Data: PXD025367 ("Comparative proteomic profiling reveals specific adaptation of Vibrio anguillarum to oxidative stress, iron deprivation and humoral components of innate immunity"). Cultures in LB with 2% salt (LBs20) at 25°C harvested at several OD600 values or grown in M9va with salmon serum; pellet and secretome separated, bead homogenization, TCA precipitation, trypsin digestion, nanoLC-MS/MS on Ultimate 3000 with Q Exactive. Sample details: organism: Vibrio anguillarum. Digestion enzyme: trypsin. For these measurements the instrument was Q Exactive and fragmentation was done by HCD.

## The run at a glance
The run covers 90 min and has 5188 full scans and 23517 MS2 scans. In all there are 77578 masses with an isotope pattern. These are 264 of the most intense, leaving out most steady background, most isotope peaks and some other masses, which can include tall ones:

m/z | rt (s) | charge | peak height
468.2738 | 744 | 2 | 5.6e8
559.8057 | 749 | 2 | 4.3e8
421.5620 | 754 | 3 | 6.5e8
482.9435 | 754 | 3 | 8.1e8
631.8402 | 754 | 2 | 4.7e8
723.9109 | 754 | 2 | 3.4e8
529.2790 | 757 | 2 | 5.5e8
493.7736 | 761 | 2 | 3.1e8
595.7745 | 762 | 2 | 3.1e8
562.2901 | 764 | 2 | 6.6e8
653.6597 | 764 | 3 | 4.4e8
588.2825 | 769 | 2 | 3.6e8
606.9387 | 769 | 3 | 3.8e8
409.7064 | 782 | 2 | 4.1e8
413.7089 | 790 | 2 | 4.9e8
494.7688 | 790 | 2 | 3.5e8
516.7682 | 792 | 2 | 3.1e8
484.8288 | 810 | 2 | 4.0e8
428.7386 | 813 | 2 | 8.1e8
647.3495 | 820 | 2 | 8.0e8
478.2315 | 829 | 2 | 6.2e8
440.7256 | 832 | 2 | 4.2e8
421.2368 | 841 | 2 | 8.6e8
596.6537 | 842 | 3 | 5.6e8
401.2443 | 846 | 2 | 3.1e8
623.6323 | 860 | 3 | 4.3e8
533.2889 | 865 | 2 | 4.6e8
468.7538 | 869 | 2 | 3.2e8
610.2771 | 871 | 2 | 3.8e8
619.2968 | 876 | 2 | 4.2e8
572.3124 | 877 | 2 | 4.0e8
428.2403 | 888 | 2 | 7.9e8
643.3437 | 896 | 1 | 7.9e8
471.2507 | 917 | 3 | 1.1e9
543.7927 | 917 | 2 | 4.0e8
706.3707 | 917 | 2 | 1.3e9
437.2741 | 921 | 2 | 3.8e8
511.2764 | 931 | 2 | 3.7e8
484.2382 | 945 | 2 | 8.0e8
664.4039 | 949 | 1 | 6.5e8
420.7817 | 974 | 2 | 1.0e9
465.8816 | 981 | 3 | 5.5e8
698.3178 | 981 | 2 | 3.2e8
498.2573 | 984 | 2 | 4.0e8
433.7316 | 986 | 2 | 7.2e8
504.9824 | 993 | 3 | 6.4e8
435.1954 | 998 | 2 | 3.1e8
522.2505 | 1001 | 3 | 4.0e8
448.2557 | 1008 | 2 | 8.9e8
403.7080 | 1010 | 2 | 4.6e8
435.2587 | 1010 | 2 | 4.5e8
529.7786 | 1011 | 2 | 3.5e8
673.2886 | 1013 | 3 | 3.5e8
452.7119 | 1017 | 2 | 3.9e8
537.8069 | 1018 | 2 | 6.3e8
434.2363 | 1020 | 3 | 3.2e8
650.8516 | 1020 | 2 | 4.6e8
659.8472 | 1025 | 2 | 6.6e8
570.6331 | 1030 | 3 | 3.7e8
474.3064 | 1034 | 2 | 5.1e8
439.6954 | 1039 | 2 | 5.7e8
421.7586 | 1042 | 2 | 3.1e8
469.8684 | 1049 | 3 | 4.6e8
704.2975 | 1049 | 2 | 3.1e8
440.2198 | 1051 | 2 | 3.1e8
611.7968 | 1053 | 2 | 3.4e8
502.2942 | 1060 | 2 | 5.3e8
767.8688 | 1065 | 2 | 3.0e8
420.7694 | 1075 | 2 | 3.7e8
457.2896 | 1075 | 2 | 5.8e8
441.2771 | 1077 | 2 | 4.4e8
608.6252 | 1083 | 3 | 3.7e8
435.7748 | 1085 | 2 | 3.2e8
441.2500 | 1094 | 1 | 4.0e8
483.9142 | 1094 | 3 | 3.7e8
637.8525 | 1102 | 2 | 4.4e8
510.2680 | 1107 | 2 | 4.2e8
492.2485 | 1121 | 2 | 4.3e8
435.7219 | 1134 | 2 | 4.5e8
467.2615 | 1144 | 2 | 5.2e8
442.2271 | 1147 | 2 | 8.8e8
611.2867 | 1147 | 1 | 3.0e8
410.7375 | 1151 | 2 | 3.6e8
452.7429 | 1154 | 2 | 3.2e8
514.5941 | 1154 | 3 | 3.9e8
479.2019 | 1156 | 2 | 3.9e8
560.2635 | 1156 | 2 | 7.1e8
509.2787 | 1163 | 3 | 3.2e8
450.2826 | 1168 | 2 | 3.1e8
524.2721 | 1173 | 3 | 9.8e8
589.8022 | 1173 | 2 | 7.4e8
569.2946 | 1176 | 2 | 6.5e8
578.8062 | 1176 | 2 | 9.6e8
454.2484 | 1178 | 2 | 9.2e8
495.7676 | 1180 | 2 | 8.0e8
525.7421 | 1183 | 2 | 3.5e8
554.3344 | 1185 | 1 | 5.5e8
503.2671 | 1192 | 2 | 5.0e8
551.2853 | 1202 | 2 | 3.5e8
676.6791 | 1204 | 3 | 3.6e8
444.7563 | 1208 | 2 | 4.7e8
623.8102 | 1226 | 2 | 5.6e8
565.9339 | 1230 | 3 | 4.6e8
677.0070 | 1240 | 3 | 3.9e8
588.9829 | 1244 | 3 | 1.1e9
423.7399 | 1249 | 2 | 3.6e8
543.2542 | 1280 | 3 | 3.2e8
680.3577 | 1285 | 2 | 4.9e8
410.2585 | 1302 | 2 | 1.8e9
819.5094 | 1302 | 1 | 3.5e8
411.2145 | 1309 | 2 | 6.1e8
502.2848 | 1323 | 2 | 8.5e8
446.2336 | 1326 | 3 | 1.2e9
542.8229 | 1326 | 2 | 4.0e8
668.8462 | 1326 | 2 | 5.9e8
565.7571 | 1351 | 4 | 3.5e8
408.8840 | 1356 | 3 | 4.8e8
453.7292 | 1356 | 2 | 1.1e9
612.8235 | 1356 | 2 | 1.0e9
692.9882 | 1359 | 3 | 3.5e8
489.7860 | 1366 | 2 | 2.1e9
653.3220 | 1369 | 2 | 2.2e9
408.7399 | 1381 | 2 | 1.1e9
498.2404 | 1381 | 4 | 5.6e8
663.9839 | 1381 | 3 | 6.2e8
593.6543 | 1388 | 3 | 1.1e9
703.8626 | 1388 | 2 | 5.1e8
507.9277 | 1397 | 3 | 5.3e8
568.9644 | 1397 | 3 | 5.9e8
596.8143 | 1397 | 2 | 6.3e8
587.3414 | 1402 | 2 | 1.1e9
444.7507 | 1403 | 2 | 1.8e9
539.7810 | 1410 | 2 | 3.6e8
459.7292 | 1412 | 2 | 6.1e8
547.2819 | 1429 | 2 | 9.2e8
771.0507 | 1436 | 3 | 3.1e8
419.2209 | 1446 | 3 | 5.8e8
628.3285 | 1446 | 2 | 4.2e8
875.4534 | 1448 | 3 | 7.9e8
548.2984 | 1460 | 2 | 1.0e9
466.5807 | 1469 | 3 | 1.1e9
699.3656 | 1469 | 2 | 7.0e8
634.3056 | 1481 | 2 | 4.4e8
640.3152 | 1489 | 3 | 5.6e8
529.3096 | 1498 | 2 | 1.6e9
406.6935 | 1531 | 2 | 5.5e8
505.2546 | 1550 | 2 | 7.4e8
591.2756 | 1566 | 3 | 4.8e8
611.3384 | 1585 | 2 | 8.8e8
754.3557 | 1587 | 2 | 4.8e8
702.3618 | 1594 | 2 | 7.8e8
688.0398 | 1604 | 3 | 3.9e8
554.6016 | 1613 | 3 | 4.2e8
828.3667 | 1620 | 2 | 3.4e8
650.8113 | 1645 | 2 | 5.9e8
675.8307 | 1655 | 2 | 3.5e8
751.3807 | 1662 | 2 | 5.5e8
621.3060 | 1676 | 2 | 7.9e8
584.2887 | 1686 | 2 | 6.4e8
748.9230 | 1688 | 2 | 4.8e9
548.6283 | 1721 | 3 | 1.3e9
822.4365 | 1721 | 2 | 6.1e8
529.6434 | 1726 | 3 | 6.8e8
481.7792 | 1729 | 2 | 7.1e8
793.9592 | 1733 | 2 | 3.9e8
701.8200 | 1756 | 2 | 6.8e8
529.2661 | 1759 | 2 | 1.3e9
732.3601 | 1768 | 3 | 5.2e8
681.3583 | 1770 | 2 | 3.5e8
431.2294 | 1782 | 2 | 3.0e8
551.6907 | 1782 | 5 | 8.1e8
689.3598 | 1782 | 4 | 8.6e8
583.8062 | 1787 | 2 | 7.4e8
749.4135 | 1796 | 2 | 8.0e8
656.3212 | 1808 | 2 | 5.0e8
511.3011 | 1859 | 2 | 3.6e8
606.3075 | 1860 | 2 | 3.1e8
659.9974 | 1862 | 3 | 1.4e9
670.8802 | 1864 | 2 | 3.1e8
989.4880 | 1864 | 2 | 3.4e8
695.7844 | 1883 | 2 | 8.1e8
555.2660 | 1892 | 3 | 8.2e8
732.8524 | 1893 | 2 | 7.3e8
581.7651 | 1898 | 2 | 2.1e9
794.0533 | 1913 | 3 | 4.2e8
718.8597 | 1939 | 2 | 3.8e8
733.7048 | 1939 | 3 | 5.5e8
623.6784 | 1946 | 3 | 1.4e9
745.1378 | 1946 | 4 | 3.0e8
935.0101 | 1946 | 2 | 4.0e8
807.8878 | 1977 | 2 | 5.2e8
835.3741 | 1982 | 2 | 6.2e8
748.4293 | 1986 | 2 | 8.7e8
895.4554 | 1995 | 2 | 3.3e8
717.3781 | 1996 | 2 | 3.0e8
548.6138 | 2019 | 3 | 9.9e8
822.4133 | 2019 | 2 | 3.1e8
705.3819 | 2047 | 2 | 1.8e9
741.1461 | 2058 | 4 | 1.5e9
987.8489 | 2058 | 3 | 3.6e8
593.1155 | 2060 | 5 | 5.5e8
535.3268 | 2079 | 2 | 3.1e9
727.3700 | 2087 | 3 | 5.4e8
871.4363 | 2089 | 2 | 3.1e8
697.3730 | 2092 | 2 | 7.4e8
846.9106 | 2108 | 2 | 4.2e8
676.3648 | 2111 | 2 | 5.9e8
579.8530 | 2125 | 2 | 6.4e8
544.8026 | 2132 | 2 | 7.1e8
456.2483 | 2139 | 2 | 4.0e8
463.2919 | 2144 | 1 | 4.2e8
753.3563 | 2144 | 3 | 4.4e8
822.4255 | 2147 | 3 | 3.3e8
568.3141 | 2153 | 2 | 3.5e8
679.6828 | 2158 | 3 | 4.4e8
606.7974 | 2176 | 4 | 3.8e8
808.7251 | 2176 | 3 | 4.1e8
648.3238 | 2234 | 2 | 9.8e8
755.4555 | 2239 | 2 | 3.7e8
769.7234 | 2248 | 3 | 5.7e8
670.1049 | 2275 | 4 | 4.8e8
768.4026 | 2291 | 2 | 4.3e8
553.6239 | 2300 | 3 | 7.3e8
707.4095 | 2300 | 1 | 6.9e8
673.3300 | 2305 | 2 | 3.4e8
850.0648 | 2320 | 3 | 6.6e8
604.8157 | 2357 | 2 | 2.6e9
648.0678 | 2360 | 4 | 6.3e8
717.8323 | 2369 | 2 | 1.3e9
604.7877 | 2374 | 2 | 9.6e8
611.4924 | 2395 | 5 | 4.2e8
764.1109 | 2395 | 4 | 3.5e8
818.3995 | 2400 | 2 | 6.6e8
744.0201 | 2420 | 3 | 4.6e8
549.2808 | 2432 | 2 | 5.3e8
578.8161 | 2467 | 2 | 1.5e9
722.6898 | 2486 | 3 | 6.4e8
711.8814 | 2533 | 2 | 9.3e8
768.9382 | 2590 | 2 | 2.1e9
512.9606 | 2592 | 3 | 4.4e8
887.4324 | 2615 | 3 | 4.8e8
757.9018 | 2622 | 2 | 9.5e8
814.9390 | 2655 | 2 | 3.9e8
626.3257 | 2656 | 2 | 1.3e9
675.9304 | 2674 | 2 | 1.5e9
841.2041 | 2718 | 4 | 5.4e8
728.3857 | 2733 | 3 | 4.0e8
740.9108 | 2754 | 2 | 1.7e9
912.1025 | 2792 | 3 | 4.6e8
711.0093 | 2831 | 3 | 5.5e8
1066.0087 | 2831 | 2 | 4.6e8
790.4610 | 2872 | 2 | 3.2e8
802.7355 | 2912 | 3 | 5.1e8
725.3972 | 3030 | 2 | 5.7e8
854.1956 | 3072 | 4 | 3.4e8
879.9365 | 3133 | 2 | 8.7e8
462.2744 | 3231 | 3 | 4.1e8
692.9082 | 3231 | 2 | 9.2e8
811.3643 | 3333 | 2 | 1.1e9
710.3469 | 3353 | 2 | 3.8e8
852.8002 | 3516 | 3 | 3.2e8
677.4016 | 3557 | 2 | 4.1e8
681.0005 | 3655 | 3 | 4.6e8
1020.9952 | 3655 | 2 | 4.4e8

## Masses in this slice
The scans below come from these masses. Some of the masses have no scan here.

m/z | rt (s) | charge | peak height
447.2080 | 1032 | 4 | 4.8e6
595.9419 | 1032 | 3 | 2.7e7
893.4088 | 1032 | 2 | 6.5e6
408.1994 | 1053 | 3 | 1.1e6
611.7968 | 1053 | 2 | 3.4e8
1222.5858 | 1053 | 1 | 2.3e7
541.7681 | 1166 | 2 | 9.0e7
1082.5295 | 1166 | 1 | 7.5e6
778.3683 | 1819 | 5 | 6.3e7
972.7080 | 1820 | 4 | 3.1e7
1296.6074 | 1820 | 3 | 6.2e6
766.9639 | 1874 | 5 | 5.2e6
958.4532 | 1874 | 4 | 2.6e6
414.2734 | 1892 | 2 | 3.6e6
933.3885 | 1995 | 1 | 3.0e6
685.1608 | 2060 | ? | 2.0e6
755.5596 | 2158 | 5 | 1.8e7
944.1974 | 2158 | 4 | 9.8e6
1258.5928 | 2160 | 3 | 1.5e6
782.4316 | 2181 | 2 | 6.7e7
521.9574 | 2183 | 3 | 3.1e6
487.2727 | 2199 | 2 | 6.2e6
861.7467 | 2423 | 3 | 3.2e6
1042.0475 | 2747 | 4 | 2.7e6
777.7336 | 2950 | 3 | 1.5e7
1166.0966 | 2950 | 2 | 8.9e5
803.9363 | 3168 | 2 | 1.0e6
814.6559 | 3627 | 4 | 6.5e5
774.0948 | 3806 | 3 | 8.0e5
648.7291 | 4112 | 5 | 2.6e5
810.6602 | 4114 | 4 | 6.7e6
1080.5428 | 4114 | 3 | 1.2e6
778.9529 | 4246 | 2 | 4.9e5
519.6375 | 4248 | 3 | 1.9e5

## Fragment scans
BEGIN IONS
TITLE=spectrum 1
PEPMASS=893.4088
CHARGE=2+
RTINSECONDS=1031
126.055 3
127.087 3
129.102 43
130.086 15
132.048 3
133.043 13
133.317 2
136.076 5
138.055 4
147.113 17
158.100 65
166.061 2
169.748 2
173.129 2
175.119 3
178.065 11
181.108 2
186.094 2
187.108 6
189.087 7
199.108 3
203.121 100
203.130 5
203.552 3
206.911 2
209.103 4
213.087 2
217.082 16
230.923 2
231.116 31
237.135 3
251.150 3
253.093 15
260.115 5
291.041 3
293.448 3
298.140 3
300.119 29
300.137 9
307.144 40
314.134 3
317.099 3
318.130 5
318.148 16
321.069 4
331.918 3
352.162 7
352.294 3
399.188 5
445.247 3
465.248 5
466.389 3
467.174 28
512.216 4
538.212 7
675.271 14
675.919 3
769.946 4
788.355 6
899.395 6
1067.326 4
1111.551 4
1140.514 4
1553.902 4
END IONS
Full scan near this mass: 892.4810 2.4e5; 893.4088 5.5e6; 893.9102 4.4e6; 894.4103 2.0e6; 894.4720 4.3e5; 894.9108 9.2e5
Rank 1: MVSETVHDVLHAC(+57.02)C(+57.02)K - 0.99
Assigned peaks: y1-H2O+ 129.102, y1-NH3+ 130.086, imm(C(cam)) 133.043, y1+ 147.113, internal HA-CO 181.108, internal VS 187.108, internal SE-CO 189.087, a2+ 203.121, internal HA 209.103, internal SE 217.082, b2+ 231.116, internal VH 237.135, internal LH 251.150, internal HD 253.093, internal SET-H2O 300.119, b3-H2O+ 300.137, y2+ 307.144, internal SET 318.130, b3+ 318.148, internal C(+57.02)C(+57.02) 321.069, internal VHD 352.162, internal HDVL 465.248, y3+ 467.174, y4+ 538.212, y5+ 675.271, y6+ 788.355, b8+ 899.395, b10+ 1111.551

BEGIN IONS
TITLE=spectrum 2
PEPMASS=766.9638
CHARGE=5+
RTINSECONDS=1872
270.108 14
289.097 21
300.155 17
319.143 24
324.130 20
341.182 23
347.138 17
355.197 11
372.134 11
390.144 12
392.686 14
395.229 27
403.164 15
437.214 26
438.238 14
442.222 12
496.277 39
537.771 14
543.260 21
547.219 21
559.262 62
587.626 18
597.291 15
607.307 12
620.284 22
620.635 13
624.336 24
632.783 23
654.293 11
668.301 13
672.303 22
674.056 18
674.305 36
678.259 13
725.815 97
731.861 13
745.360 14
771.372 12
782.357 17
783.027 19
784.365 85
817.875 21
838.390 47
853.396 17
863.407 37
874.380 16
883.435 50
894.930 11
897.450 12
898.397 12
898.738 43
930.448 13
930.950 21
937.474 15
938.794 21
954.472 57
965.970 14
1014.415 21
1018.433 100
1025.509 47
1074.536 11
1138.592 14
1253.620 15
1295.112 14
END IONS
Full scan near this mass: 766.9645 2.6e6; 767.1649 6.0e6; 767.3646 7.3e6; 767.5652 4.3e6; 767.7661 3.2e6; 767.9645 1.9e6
Rank 1: SC(+57.02)VEAMKPDPKPDGLSEHYDIHADIAAVC(+57.02)QTFTK - 0.90
Assigned peaks: internal PDG 270.108, internal VEA 300.155, a3+ 319.143, internal HAD 324.130, internal KPD 341.182, b3+ 347.138, internal C(+57.02)QT-H2O 372.134, internal C(+57.02)QT 390.144, y6++ 392.686, y3+ 395.229, internal DIHA 437.214, internal KPDP 438.238, y7++ 442.222, y4+ 496.277, b5+ 547.219, y5-NH3+ 607.307, y5+ 624.336, b6+ 678.259, y6+ 784.365, y23+++ 863.407, y7+ 883.435, b24+++ 898.397, y8+ 954.472, b9+ 1018.433, y9+ 1025.509, y10+ 1138.592, y11+ 1253.620

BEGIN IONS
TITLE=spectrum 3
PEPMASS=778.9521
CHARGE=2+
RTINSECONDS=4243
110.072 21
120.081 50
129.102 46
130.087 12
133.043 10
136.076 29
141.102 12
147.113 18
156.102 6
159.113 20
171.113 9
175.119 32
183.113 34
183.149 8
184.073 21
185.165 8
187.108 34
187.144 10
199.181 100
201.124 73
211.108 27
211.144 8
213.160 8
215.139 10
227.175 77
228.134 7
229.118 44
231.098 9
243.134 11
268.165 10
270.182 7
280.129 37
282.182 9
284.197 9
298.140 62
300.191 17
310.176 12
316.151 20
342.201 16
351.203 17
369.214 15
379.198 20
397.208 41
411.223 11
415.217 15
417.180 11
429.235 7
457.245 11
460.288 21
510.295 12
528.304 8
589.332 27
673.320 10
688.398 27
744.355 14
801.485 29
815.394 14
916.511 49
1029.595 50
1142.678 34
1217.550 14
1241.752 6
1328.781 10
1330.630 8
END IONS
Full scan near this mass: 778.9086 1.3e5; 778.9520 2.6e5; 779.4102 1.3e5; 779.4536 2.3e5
Rank 1: EVSVLLDLVETALR - 0.99
Assigned peaks: internal VS-CO 159.113, y1+ 175.119, internal VL-CO 185.165, internal VS 187.108, a2+ 201.124, b2-H2O+ 211.108, internal VL 213.160, b2+ 229.118, internal ET 231.098, internal SVL-H2O 282.182, b3-H2O+ 298.140, internal SVL 300.191, b3+ 316.151, internal LLD 342.201, b4-H2O+ 397.208, b4+ 415.217, y4+ 460.288, b5-H2O+ 510.295, b5+ 528.304, y5+ 589.332, y6+ 688.398, y7+ 801.485, y8+ 916.511, y9+ 1029.595, y10+ 1142.678, y11+ 1241.752, y12+ 1328.781
Probable co-eluting peptide: IIIGMDVAASEFYK, 2+, precursor 778.91. Ions: y1+ 147.113, b2+ 227.175, y2+ 310.176, y3+ 457.245, y5+ 673.320, y6+ 744.355, y7+ 815.394, y11+ 1217.550, y12+ 1330.630

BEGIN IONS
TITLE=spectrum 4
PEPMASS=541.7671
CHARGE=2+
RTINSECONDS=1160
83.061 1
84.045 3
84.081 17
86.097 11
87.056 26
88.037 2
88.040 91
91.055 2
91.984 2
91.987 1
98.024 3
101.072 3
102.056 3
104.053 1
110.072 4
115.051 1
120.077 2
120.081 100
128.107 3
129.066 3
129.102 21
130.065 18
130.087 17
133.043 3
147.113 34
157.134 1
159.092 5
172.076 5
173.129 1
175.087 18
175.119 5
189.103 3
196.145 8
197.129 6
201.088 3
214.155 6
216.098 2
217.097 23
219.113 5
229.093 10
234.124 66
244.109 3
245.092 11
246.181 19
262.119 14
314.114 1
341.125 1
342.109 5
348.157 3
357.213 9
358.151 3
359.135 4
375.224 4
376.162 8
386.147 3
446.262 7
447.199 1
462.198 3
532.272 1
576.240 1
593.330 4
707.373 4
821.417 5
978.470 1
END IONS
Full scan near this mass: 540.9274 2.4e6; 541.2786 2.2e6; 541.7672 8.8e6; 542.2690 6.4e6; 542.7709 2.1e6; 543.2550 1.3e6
Rank 1: NFNNFAEVK - 0.99
Assigned peaks: imm(E-H2O) 84.045, imm(K-NH3) 84.081, a1+ 87.056, imm(E) 102.056, imm(F) 120.081, y1-H2O+ 129.102, y1-NH3+ 130.087, y1+ 147.113, internal AE 201.088, internal FA 219.113, internal NN 229.093, a2+ 234.124, b2-H2O+ 244.109, b2-NH3+ 245.092, y2+ 246.181, b2+ 262.119, internal FAE 348.157, y3-H2O+ 357.213, b3-H2O+ 358.151, b3-NH3+ 359.135, y3+ 375.224, b3+ 376.162, y4+ 446.262, internal NNFA 447.199, internal NFAE 462.198, y5+ 593.330, y6+ 707.373, y7+ 821.417

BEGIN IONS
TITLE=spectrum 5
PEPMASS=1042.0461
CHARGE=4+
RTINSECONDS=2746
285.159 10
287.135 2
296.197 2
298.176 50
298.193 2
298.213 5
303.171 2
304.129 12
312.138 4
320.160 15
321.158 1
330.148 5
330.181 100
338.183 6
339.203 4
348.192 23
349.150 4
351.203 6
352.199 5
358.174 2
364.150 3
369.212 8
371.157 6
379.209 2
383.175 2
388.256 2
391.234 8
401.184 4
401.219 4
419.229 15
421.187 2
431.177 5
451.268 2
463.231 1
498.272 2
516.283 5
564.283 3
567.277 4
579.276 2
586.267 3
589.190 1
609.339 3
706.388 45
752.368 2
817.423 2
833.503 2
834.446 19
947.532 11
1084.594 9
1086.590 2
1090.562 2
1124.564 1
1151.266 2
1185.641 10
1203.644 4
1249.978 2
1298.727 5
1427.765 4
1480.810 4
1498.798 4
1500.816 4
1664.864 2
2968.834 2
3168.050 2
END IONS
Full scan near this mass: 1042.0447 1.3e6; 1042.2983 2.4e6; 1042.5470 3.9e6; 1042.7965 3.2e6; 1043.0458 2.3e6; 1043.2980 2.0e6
Rank 1: VTFAPVTPGDTPQRPLQLPMTANAYAEITHLQPGTLYR - 0.90
Assigned peaks: internal TAN 287.135, internal PVT 298.176, internal PMT-H2O 312.138, internal TFA 320.160, y2-NH3+ 321.158, internal PMT 330.148, b3-H2O+ 330.181, y2+ 338.183, internal PLQ 339.203, b3+ 348.192, internal NAY 349.150, internal ITH 352.199, internal TANA 358.174, internal YAE 364.150, internal APVT 369.212, internal TPGD 371.157, internal HLQ 379.209, a4+ 391.234, internal PMTA 401.184, b4-H2O+ 401.219, b4+ 419.229, y3+ 451.268, b5-H2O+ 498.272, b5+ 516.283, internal PVTPGD 567.277, internal PMTANA 586.267, y5+ 609.339, y6+ 706.388, y7-NH3+ 817.423, y7+ 834.446, y8+ 947.532, y9+ 1084.594, y10+ 1185.641, y11+ 1298.727, y12+ 1427.765, y13+ 1498.798

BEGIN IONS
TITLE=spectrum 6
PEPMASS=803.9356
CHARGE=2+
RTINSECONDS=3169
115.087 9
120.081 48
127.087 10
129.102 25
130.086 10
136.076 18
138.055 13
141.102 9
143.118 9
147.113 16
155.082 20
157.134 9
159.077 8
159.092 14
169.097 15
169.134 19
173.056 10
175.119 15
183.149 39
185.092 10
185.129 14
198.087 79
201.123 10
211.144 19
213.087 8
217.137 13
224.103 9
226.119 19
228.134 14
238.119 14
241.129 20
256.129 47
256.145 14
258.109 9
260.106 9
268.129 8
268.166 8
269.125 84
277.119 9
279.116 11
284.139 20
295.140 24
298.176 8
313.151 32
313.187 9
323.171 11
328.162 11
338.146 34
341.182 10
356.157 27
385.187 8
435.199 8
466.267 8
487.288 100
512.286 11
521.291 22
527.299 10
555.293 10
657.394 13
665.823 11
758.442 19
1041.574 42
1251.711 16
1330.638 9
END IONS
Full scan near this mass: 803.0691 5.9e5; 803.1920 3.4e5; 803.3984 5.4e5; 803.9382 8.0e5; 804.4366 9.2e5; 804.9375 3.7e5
Rank 1: (+43.01)-GPASPLPWTGLPGSVK - 0.85
Assigned peaks: internal PG-CO 127.087, y1-H2O+ 129.102, y1-NH3+ 130.086, internal PA-CO 141.102, y1+ 147.113, internal PG 155.082, internal AS 159.077, imm(W) 159.092, internal PA 169.097, internal PL-CO 183.149, internal SP 185.092, b2+ 198.087, internal PL 211.144, internal PAS-H2O 238.119, a3+ 241.129, internal PAS 256.129, internal PW-CO 256.145, internal GLP 268.166, b3+ 269.125, internal PW 284.139, internal SPL 298.176, a4+ 328.162, b4-H2O+ 338.146, internal PGSV 341.182, b4+ 356.157, internal PWT 385.187, b5-H2O+ 435.199, internal PASPL 466.267, y5+ 487.288, y10-H2O++ 512.286, y10++ 521.291, internal PWTGL 555.293, y7+ 657.394, y8+ 758.442, y10+ 1041.574, y12+ 1251.711

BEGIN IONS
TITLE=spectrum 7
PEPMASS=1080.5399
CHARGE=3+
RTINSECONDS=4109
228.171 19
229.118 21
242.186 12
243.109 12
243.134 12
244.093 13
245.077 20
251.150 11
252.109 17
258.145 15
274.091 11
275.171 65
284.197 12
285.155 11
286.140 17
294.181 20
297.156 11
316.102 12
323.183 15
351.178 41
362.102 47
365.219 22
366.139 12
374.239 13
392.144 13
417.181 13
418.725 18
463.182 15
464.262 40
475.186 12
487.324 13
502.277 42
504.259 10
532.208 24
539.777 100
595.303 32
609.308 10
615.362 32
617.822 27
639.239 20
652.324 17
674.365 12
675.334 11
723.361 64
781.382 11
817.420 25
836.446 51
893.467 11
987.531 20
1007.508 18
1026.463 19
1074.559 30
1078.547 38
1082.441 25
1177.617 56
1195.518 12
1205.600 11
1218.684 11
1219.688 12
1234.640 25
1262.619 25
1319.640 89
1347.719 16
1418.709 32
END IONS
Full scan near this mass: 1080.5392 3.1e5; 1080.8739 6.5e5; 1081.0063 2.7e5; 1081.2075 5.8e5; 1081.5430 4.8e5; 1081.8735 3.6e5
Rank 1: HGGVIMGAIGNAVGLMDDLVGGMSGLSDLHAFK - 0.99
Assigned peaks: internal DL 229.118, internal GNA 243.109, internal LH 251.150, b3+ 252.109, internal SGL 258.145, internal IGN 285.155, y2+ 294.181, a4+ 323.183, b4+ 351.178, internal MDD 362.102, y3+ 365.219, internal GLMD 417.181, b9++ 418.725, b5+ 464.262, internal LMDD 475.186, y4+ 502.277, b11++ 504.259, b12++ 539.777, b6+ 595.303, b14-NH3++ 609.308, y5+ 615.362, b14++ 617.822, b7+ 652.324, b15++ 674.365, b8+ 723.361, y7+ 817.420, b9+ 836.446, b10+ 893.467, y9+ 987.531, b11+ 1007.508, y10+ 1074.559, b12+ 1078.547, b13+ 1177.617, y11+ 1205.600, b14+ 1234.640, y12+ 1262.619, y13+ 1319.640, b15+ 1347.719, y14+ 1418.709

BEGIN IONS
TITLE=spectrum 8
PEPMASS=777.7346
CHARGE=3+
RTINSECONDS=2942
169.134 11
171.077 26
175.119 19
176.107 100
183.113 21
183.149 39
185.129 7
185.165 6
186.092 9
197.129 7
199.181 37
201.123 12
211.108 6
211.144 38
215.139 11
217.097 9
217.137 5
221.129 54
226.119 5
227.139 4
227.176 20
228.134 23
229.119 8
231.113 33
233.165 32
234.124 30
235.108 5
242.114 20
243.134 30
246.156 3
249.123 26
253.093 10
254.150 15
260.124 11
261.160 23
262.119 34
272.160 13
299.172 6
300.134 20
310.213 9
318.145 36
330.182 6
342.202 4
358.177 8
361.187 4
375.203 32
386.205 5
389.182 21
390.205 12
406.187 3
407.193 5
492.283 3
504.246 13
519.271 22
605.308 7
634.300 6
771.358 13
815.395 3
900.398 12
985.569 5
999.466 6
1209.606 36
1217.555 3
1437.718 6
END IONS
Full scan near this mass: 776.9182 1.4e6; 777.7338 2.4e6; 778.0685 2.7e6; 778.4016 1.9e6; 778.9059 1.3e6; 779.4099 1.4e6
Rank 1: FTSALNFIEVPLVEHDLC(+57.02)AR - 0.99
Assigned peaks: y1+ 175.119, a2+ 221.129, b2-H2O+ 231.113, internal TSA-H2O 242.114, y2+ 246.156, b2+ 249.123, internal SAL-H2O 254.150, internal TSA 260.124, internal SAL 272.160, internal ALN 299.172, internal VPL 310.213, b3-H2O+ 318.145, internal IEV 342.202, internal LNF 375.203, internal SALN 386.205, b4-H2O+ 389.182, internal FIE 390.205, y3+ 406.187, b4+ 407.193, internal NFIE 504.246, y4+ 519.271, y10++ 605.308, y5+ 634.300, y6+ 771.358, y7+ 900.398, y8+ 999.466, y10+ 1209.606, y12+ 1437.718

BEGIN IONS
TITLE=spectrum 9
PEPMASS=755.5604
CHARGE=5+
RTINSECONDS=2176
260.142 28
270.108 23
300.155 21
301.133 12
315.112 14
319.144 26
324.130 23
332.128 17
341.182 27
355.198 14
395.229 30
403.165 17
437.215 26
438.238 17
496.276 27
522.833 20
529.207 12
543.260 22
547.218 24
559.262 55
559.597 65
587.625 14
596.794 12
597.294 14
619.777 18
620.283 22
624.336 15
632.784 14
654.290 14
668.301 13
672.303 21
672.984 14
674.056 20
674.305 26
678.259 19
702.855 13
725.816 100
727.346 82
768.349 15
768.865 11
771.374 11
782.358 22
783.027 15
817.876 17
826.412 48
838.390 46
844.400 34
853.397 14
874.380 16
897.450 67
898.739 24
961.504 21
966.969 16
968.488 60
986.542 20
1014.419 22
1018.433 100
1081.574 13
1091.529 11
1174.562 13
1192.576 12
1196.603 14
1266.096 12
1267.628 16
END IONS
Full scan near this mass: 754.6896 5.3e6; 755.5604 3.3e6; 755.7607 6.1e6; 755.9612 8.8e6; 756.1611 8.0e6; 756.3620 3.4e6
Relative to scan 2, this peptide measures about 57.02 Da lighter. Shared peaks include scan 2's y3+, y4+ and y5+. Shifted by that mass: scan 2's y6+ to 727.346, y7+ to 826.412, y8+ to 897.450, y9+ to 968.488, y10+ to 1081.574.
Rank 1: GSCVEAMKPDPKPDGLSEHYDIHADIAAVCQTFTK - 0.90
Assigned peaks: internal PDG 270.108, internal VEA 300.155, internal HAD 324.130, internal CVE 332.128, internal KPD 341.182, y3+ 395.229, internal CVEA 403.165, internal DIHA 437.215, internal KPDP 438.238, y4+ 496.276, b6-H2O+ 529.207, b6+ 547.218, y5+ 624.336, b7+ 678.259, y13++ 702.855, y6+ 727.346, y7+ 826.412, y23+++ 844.400, y8+ 897.450, y17++ 966.969, y9+ 968.488, b10+ 1018.433, y10+ 1081.574, y11+ 1196.603, y23++ 1266.096, y12+ 1267.628

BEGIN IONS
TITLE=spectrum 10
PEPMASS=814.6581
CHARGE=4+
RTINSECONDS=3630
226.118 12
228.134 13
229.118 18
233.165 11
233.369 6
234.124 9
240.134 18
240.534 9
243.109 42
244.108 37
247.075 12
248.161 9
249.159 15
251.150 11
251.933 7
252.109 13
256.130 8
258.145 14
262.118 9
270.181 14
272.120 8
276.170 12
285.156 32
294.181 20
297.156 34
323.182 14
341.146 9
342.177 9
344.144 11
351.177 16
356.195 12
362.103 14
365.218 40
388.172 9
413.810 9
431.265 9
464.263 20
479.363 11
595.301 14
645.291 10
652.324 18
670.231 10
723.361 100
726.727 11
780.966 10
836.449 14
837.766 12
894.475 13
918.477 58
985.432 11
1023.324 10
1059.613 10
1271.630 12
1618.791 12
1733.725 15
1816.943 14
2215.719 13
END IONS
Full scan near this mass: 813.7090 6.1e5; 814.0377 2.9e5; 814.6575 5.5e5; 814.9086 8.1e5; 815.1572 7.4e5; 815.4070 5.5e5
Rank 1: HGGVIMGAIGNAVGLMDDLVGGM(+15.99)SGLSDLHAFK - 0.50; alternatively HGGVIMGAIGNAVGLM(+15.99)DDLVGGMSGLSDLHAFK - 0.40
Assigned peaks for the leading candidate: internal AVG 228.134, internal SGL-H2O 240.134, internal GNA 243.109, b3+ 252.109, internal SGL 258.145, internal GVI 270.181, y2-H2O+ 276.170, internal IGN 285.156, y2+ 294.181, a4+ 323.182, internal GNAV 342.177, internal DDL 344.144, b4+ 351.177, internal AIGN 356.195, internal MDD 362.103, y3+ 365.218, b5+ 464.263, b6+ 595.301, b7+ 652.324, b8+ 723.361, b9+ 836.449

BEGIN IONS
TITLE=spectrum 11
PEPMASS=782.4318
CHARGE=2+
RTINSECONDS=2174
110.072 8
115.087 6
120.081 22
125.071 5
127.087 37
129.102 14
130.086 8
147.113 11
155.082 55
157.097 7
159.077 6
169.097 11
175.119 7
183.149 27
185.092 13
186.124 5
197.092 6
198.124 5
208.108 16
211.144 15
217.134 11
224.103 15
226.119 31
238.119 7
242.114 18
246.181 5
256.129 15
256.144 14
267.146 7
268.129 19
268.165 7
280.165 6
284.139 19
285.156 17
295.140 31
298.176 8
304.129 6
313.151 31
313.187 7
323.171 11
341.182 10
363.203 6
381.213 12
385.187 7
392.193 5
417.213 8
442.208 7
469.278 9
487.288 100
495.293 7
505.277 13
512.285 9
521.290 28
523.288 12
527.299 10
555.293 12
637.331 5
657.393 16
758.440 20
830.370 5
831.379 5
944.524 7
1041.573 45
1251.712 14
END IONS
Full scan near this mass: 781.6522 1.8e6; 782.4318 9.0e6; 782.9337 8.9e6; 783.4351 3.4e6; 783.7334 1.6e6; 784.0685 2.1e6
Against scan 6, the neutral mass is about 43.01 Da lighter. The peaks in common include that scan's y1+, y5+, y7+, y8+, y10+, y10++ and y12+. Shifted by that mass: that scan's b2+ to 155.082, b3+ to 226.119, b4+ to 313.151.
Rank 1: GPASPLPWTGLPGSVK - 0.99
Assigned peaks: a2+ 127.087, y1-H2O+ 129.102, y1-NH3+ 130.086, y1+ 147.113, b2+ 155.082, internal SP-CO 157.097, internal AS 159.077, internal PA 169.097, internal PL-CO 183.149, internal SP 185.092, a3+ 198.124, b3-H2O+ 208.108, internal PL 211.144, internal PGS-H2O 224.103, b3+ 226.119, internal PAS-H2O 238.119, internal PGS 242.114, y2+ 246.181, internal PAS 256.129, internal PW-CO 256.144, internal GLP 268.165, internal SPL-H2O 280.165, internal PW 284.139, a4+ 285.156, b4-H2O+ 295.140, internal SPL 298.176, b4+ 313.151, internal PGSV 341.182, internal PWT 385.187, b5-H2O+ 392.193, internal PWTG 442.208, y5-H2O+ 469.278, y5+ 487.288, a6+ 495.293, b6-H2O+ 505.277, y10-H2O++ 512.285, y10++ 521.290, b6+ 523.288, internal PWTGL 555.293, y7+ 657.393, y8+ 758.440, y9+ 944.524, y10+ 1041.573, y12+ 1251.712

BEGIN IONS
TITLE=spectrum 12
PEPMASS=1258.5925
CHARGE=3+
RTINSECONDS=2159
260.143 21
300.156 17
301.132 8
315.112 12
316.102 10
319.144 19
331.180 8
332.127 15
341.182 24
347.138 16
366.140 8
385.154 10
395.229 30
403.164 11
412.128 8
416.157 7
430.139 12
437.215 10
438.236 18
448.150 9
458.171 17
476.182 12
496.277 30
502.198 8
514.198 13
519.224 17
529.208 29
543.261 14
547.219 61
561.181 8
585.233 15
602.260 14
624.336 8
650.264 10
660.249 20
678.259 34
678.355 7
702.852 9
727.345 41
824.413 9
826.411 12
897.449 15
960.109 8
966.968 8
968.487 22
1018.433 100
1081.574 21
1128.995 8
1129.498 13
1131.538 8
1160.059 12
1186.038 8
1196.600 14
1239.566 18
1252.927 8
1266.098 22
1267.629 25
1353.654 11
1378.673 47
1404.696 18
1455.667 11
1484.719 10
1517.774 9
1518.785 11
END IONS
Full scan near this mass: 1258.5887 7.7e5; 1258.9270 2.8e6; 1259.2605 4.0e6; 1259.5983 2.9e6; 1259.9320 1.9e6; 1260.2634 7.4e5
The same neutral mass as scan 9, at another charge and at about the same time. The peaks in common include that scan's y8+, y9+, y10+, y11+, y12+, y13++, y17++ and y23++.
Rank 1: GSCVEAMKPDPKPDGLSEHYDIHADIAAVCQTFTK - 0.99
Assigned peaks: internal MK 260.143, internal VEA 300.156, internal HY 301.132, a4+ 319.144, internal AMK 331.180, internal CVE 332.127, internal KPD 341.182, b4+ 347.138, y3+ 395.229, internal CVEA 403.164, internal HYD 416.157, internal DIHA 437.215, internal KPDP 438.236, b5-H2O+ 458.171, b5+ 476.182, y4+ 496.277, a6+ 519.224, b6-H2O+ 529.208, b6+ 547.219, y5+ 624.336, a7+ 650.264, b7-H2O+ 660.249, b7+ 678.259, y13++ 702.852, y6+ 727.345, y7+ 826.411, y8+ 897.449, y17++ 966.968, y9+ 968.487, b10+ 1018.433, y10+ 1081.574, b21++ 1128.995, b21++ isotope 1129.498, y20++ 1131.538, y21++ 1160.059, y11+ 1196.600, precursor-NH3+++ 1252.927, y23++ 1266.098, y12+ 1267.629, y25++ 1378.673, y13+ 1404.696, b14+ 1455.667, y27++ 1484.719, y14+ 1517.774, y14+ isotope 1518.785

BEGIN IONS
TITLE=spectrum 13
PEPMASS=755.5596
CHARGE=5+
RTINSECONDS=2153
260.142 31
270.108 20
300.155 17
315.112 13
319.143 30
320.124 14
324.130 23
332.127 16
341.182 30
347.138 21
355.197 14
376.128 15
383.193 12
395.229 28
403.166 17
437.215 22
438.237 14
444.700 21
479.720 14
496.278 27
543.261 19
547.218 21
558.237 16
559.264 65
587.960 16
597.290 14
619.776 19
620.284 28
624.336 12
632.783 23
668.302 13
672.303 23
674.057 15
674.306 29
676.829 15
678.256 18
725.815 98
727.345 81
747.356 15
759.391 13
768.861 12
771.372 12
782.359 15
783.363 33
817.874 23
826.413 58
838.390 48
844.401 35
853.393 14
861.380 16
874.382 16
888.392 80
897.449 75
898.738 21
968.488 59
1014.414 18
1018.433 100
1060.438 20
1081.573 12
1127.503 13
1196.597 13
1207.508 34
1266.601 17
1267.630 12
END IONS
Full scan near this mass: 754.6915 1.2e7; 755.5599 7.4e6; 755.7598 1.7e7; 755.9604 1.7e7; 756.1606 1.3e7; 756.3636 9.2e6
Same precursor as scan 9 and at about the same time. The peaks in common include scan 9's y6+, y7+, y8+, y9+, y10+, y11+, y12+ and y23+++.
Rank 1: GSCVEAMKPDPKPDGLSEHYDIHADIAAVCQTFTK - 0.99
Assigned peaks: internal PDG 270.108, internal VEA 300.155, a4+ 319.143, internal HAD 324.130, internal CVE 332.127, internal KPD 341.182, b4+ 347.138, internal PDGL 383.193, y3+ 395.229, internal CVEA 403.166, internal DIHA 437.215, internal KPDP 438.237, y4+ 496.278, b6+ 547.218, y5+ 624.336, b7+ 678.256, y6+ 727.345, y14++ 759.391, y7+ 826.413, y23+++ 844.401, y8+ 897.449, y9+ 968.488, b10+ 1018.433, y10+ 1081.573, y11+ 1196.597, y12+ 1267.630

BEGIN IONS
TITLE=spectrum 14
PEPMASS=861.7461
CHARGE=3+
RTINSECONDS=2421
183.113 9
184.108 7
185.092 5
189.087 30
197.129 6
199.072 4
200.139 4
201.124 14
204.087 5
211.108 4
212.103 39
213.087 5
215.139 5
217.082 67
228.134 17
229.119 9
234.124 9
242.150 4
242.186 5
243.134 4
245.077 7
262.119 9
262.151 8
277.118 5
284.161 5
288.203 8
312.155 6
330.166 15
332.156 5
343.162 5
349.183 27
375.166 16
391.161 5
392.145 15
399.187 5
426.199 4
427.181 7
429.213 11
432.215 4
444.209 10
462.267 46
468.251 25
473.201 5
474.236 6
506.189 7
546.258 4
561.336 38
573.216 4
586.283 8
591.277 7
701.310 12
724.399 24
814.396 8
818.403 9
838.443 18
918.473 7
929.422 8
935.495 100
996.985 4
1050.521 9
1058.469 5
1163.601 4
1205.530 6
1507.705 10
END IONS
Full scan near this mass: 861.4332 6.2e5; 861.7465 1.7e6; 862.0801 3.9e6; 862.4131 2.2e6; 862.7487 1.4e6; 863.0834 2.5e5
Rank 1: TDLNFEN(+0.98)LKGGDDLDPNYVLSSR - 0.95
Assigned peaks: internal LS-H2O 183.113, internal PN-CO 184.108, internal DP-CO 185.092, a2+ 189.087, b2-H2O+ 199.072, internal LN-CO 200.139, internal LS 201.124, internal PN 212.103, internal DP 213.087, b2+ 217.082, internal LN 228.134, internal DL 229.119, internal NF-CO 234.124, internal LK 242.186, internal EN(+0.98) 245.077, internal NF 262.119, y2+ 262.151, internal FE 277.118, b3-H2O+ 312.155, b3+ 330.166, y3-NH3+ 332.156, internal DLN 343.162, y3+ 349.183, internal PNY 375.166, internal NFE 391.161, internal FEN(+0.98) 392.145, b4-H2O+ 426.199, b4-NH3+ 427.181, b4+ 444.209, y4+ 462.267, y8++ 468.251, internal PNYV 474.236, internal NFEN(+0.98) 506.189, y5+ 561.336, b5+ 591.277, y6+ 724.399, y15++ 818.403, y7+ 838.443, y8-NH3+ 918.473, y8+ 935.495, y18++ 996.985, y9+ 1050.521, y10+ 1163.601, y14+ 1507.705

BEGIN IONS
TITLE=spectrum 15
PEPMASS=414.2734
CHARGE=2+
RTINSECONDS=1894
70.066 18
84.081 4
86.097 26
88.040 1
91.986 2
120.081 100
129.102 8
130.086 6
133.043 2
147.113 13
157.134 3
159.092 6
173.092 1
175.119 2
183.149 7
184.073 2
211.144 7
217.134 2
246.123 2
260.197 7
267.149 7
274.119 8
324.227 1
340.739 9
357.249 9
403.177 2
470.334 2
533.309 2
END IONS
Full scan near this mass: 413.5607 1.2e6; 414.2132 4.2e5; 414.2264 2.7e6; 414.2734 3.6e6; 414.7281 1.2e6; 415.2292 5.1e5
Rank 1: FPIIPLK - 0.99
Assigned peaks: imm(P) 70.066, imm(K-NH3) 84.081, imm(L/I) 86.097, imm(F) 120.081, y1-H2O+ 129.102, y1-NH3+ 130.086, y1+ 147.113, internal PI-CO 183.149, internal PI 211.144, a2+ 217.134, y2+ 260.197, internal PII 324.227, y6++ 340.739, y3+ 357.249, y4+ 470.334

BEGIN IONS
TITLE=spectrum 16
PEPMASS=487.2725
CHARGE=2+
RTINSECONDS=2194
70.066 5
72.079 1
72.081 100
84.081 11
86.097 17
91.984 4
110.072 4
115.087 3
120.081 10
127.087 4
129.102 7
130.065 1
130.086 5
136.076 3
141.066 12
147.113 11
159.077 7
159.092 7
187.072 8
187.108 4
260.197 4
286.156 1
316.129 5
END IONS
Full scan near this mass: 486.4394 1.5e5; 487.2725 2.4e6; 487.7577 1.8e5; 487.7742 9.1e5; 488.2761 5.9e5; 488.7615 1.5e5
Rank 1: ADVWEILK - 0.30
Assigned peaks: imm(V) 72.081, imm(K-NH3) 84.081, imm(L/I) 86.097, y1-H2O+ 129.102, y1-NH3+ 130.086, y1+ 147.113, a2+ 159.077, imm(W) 159.092, b2+ 187.072, y2+ 260.197, internal VW 286.156, internal WE 316.129

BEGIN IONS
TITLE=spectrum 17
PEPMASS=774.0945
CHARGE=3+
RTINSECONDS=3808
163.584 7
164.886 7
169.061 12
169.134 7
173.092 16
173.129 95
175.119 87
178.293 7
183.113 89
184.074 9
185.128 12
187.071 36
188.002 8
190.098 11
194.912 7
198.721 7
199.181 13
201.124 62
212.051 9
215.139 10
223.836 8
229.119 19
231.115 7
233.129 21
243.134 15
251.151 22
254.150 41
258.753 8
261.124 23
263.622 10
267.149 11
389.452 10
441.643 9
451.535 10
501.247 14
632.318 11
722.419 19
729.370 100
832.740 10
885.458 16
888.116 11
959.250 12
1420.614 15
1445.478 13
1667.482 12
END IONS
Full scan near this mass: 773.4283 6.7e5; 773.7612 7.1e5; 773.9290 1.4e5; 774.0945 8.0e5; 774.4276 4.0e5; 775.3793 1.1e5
Rank 1: VTALSLHIQDLLEGVPYFFR picked at isotope +2 - 0.90
Assigned peaks: internal EG-H2O 169.061, internal TA 173.092, a2+ 173.129, y1+ 175.119, b2-H2O+ 183.113, internal AL 185.128, internal EG 187.071, b2+ 201.124, internal LE-CO 215.139, internal DL 229.119, internal PY-CO 233.129, internal LE 243.134, internal LH 251.151, b3-H2O+ 254.150, internal PY 261.124, y4+ 632.318, b7+ 722.419, y5+ 729.370, y7+ 885.458

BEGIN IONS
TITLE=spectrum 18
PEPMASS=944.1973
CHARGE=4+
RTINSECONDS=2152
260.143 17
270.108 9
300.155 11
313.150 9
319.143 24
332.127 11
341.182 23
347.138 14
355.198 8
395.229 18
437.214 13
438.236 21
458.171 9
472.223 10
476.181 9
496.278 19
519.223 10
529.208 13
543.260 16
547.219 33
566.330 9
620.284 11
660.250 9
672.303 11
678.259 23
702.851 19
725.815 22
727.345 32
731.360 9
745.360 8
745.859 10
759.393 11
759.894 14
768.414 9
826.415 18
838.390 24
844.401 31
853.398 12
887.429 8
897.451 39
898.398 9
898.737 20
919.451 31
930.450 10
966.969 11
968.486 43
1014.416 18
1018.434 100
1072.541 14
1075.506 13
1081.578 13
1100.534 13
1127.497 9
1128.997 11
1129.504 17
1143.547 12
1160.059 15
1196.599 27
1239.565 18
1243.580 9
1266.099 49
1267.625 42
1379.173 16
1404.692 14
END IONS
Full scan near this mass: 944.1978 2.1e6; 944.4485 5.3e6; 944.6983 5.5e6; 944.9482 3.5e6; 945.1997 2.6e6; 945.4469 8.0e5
The same neutral mass as scan 13, in a different charge state and at about the same time. Recurring here: that scan's y7+, y8+, y9+, y10+, y11+, y12+, y14++ and y23+++.
Rank 1: GSCVEAMKPDPKPDGLSEHYDIHADIAAVCQTFTK - 0.99
Assigned peaks: internal MK 260.143, internal PDG 270.108, internal VEA 300.155, a4+ 319.143, internal CVE 332.127, internal KPD 341.182, b4+ 347.138, y3+ 395.229, internal DIHA 437.214, internal KPDP 438.236, b5-H2O+ 458.171, internal MKPD 472.223, b5+ 476.181, y4+ 496.278, a6+ 519.223, b6-H2O+ 529.208, b6+ 547.219, b7-H2O+ 660.250, b7+ 678.259, y13++ 702.851, y6+ 727.345, y14++ 759.393, y14++ isotope 759.894, y7+ 826.415, y23+++ 844.401, y8+ 897.451, b25+++ 898.398, b25+++ isotope 898.737, y25+++ 919.451, y17++ 966.969, y9+ 968.486, b10+ 1018.434, y10+ 1081.578, b21++ 1128.997, b21++ isotope 1129.504, y21++ 1160.059, y11+ 1196.599, b12+ 1243.580, y23++ 1266.099, y12+ 1267.625, y13+ 1404.692

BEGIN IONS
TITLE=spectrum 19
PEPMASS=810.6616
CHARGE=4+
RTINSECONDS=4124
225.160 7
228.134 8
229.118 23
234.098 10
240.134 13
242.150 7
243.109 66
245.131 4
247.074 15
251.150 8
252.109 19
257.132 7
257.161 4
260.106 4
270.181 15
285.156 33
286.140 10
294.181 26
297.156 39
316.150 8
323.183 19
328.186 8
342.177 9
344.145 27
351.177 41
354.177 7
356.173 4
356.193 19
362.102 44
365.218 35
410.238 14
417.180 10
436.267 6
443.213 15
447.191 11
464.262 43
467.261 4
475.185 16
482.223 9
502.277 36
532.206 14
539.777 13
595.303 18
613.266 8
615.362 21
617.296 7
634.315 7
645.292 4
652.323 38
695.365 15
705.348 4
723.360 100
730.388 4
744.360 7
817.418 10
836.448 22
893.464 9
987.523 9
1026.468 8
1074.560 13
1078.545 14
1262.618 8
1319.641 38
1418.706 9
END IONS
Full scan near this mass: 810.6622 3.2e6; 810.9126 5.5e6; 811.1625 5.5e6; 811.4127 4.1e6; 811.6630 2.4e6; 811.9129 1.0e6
The same neutral mass as scan 7, at another charge and at about the same time. Shared peaks include that scan's y4+, y5+, y7+, y9+, y10+, y12+, y13+ and y14+.
Rank 1: HGGVIMGAIGNAVGLMDDLVGGMSGLSDLHAFK - 0.99
Assigned peaks: internal AVG 228.134, internal DL 229.118, b3-H2O+ 234.098, internal GAI 242.150, internal GNA 243.109, internal IM 245.131, internal MD 247.074, internal LH 251.150, b3+ 252.109, internal MGA 260.106, internal GVI 270.181, internal IGN 285.156, y2+ 294.181, internal LSD 316.150, a4+ 323.183, internal DLV 328.186, internal GNAV 342.177, internal DDL 344.145, b4+ 351.177, internal HAF 356.173, internal AIGN 356.193, internal MDD 362.102, y3+ 365.218, internal GLMD 417.180, a5+ 436.267, internal DDLV 443.213, b5+ 464.262, internal LMDD 475.185, y4+ 502.277, b12++ 539.777, b6+ 595.303, y5+ 615.362, b7-H2O+ 634.315, b7+ 652.323, a8+ 695.365, b8-H2O+ 705.348, b8+ 723.360, y6+ 730.388, y7+ 817.418, b9+ 836.448, b10+ 893.464, y9+ 987.523, y10+ 1074.560, b12+ 1078.545, y12+ 1262.618, y13+ 1319.641, y14+ 1418.706

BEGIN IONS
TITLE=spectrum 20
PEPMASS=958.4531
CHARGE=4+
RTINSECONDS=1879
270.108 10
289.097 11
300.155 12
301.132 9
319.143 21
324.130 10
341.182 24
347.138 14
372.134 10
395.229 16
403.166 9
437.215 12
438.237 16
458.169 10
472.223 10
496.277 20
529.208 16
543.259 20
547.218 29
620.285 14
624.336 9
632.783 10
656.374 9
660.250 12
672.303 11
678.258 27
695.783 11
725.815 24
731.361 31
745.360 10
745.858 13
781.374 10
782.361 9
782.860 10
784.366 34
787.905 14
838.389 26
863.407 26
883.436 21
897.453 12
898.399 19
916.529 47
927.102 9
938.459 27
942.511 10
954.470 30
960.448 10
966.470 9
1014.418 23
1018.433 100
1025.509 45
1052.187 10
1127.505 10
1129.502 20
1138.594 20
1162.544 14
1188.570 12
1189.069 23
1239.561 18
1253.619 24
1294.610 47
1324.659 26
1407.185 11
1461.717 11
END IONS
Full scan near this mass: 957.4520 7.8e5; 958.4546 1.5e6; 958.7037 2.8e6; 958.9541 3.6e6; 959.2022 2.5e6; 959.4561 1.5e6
Same neutral mass as scan 2, at another charge and at about the same time. The peaks in common include scan 2's y5+, y6+, y7+, y8+, y9+, y10+, y11+ and y23+++.
Rank 1: SC(+57.02)VEAMKPDPKPDGLSEHYDIHADIAAVC(+57.02)QTFTK - 0.99
Assigned peaks: internal PDG 270.108, internal C(+57.02)Q 289.097, internal VEA 300.155, internal HY 301.132, a3+ 319.143, internal HAD 324.130, internal KPD 341.182, b3+ 347.138, y3+ 395.229, internal DIHA 437.215, internal KPDP 438.237, b4-H2O+ 458.169, internal MKPD 472.223, y4+ 496.277, b5-H2O+ 529.208, b5+ 547.218, y5+ 624.336, b6-H2O+ 660.250, b6+ 678.258, y13++ 731.361, y6+ 784.366, y14++ 787.905, y23+++ 863.407, y7+ 883.436, b24+++ 898.399, y25+++ 938.459, y8+ 954.470, b9+ 1018.433, y9+ 1025.509, y10+ 1138.594, y21++ 1188.570, y21++ isotope 1189.069, y11+ 1253.619, y23++ 1294.610, y12+ 1324.659, y25++ 1407.185, y13+ 1461.717

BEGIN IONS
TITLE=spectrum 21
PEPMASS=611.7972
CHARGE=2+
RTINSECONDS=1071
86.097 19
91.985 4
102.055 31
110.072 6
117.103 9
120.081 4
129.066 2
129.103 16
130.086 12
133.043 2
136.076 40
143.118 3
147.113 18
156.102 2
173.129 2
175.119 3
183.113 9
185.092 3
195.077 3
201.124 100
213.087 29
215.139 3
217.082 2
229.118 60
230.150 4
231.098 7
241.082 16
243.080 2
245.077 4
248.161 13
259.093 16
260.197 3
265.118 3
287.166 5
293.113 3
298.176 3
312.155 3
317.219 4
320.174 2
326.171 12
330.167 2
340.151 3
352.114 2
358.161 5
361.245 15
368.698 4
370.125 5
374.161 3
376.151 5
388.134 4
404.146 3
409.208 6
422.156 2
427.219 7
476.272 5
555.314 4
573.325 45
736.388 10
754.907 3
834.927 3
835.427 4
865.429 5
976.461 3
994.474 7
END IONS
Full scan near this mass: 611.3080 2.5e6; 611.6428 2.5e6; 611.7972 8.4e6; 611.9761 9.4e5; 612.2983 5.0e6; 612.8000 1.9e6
Rank 1: VEEEYPDLTK - 0.99
Assigned peaks: imm(L/I) 86.097, imm(E) 102.055, y1-H2O+ 129.103, y1-NH3+ 130.086, imm(Y) 136.076, y1+ 147.113, internal PD-CO 185.092, a2+ 201.124, internal PD 213.087, internal LT 215.139, b2+ 229.118, y2-H2O+ 230.150, internal EE-CO 231.098, internal EE-H2O 241.082, y2+ 248.161, internal EE 259.093, internal EY-CO 265.118, y5++ 287.166, internal EY 293.113, internal PDL 326.171, a3+ 330.167, b3-H2O+ 340.151, b3+ 358.161, y3+ 361.245, y6++ 368.698, internal EEE-H2O 370.125, internal YPD 376.151, internal EEE 388.134, internal EEY-H2O 404.146, internal EEY 422.156, internal PDLT 427.219, y4+ 476.272, y5-H2O+ 555.314, y5+ 573.325, y6+ 736.388, y7+ 865.429, y8-H2O+ 976.461, y8+ 994.474

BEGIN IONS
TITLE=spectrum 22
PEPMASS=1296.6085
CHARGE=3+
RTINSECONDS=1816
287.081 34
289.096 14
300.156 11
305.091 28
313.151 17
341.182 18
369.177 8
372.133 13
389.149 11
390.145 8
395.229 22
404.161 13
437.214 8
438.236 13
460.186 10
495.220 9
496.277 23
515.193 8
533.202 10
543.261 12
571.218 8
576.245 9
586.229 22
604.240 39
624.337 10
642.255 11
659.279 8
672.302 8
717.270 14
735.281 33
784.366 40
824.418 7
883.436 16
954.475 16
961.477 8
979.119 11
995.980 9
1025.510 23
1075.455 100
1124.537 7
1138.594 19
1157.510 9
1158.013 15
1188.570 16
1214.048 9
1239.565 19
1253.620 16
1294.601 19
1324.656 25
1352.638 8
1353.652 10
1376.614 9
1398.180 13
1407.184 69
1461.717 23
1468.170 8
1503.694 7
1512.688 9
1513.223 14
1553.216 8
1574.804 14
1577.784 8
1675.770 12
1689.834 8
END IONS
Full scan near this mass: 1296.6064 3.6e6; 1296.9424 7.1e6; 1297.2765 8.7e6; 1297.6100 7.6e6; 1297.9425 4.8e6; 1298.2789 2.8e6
Against scan 9, the neutral mass is about 114.04 Da heavier. The peaks in common include scan 9's y3+, y4+ and y5+.
Rank 1: GSC(+57.02)VEAMKPDPKPDGLSEHYDIHADIAAVC(+57.02)QTFTK - 0.99
Assigned peaks: b3-H2O+ 287.081, internal C(+57.02)Q 289.096, internal VEA 300.156, b3+ 305.091, internal KPD 341.182, internal C(+57.02)QT-H2O 372.133, internal C(+57.02)VE 389.149, internal C(+57.02)QT 390.145, y3+ 395.229, b4+ 404.161, internal DIHA 437.214, internal KPDP 438.236, internal C(+57.02)VEA 460.186, y4+ 496.277, b5-H2O+ 515.193, b5+ 533.202, a6+ 576.245, b6-H2O+ 586.229, b6+ 604.240, y5+ 624.337, b7-H2O+ 717.270, b7+ 735.281, y6+ 784.366, y7+ 883.436, y8+ 954.475, y9+ 1025.510, b10+ 1075.455, y10+ 1138.594, b21++ 1157.510, b21++ isotope 1158.013, y21++ 1188.570, b22++ 1214.048, y11+ 1253.620, y23++ 1294.601, y12+ 1324.656, y25-H2O++ 1398.180, y25++ 1407.184, y13+ 1461.717, b14+ 1512.688, y27++ 1513.223, y14+ 1574.804, y15+ 1689.834

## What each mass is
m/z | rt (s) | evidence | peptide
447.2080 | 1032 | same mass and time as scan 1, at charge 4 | MVSETVHDVLHAC(+57.02)C(+57.02)K
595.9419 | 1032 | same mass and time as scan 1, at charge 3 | MVSETVHDVLHAC(+57.02)C(+57.02)K
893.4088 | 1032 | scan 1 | MVSETVHDVLHAC(+57.02)C(+57.02)K
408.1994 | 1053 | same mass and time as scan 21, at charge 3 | VEEEYPDLTK
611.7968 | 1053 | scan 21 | VEEEYPDLTK
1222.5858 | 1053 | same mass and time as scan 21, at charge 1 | VEEEYPDLTK
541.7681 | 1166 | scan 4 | NFNNFAEVK
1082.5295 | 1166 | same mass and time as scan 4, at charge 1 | NFNNFAEVK
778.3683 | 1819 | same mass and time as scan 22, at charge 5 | GSC(+57.02)VEAMKPDPKPDGLSEHYDIHADIAAVC(+57.02)QTFTK
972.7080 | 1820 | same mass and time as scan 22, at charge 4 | GSC(+57.02)VEAMKPDPKPDGLSEHYDIHADIAAVC(+57.02)QTFTK
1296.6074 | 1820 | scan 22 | GSC(+57.02)VEAMKPDPKPDGLSEHYDIHADIAAVC(+57.02)QTFTK
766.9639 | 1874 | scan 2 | SC(+57.02)VEAMKPDPKPDGLSEHYDIHADIAAVC(+57.02)QTFTK
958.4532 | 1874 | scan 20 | SC(+57.02)VEAMKPDPKPDGLSEHYDIHADIAAVC(+57.02)QTFTK
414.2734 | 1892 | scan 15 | FPIIPLK
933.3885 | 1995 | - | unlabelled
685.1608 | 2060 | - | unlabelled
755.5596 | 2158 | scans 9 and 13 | GSCVEAMKPDPKPDGLSEHYDIHADIAAVCQTFTK
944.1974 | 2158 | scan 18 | GSCVEAMKPDPKPDGLSEHYDIHADIAAVCQTFTK
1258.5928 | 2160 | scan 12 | GSCVEAMKPDPKPDGLSEHYDIHADIAAVCQTFTK
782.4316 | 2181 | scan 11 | GPASPLPWTGLPGSVK
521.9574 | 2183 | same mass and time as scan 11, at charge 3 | GPASPLPWTGLPGSVK
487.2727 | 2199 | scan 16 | ADVWEILK (only a guess)
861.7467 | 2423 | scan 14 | TDLNFEN(+0.98)LKGGDDLDPNYVLSSR
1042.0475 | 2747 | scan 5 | VTFAPVTPGDTPQRPLQLPMTANAYAEITHLQPGTLYR
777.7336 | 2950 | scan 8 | FTSALNFIEVPLVEHDLC(+57.02)AR
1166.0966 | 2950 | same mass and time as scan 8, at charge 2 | FTSALNFIEVPLVEHDLC(+57.02)AR
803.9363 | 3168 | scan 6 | (+43.01)-GPASPLPWTGLPGSVK
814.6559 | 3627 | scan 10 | HGGVIMGAIGNAVGLMDDLVGGM(+15.99)SGLSDLHAFK (site uncertain)
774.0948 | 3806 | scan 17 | VTALSLHIQDLLEGVPYFFR picked at isotope +2
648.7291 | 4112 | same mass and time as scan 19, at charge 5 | HGGVIMGAIGNAVGLMDDLVGGMSGLSDLHAFK
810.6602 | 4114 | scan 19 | HGGVIMGAIGNAVGLMDDLVGGMSGLSDLHAFK
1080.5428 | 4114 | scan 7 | HGGVIMGAIGNAVGLMDDLVGGMSGLSDLHAFK
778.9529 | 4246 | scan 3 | EVSVLLDLVETALR
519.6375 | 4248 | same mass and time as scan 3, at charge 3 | EVSVLLDLVETALR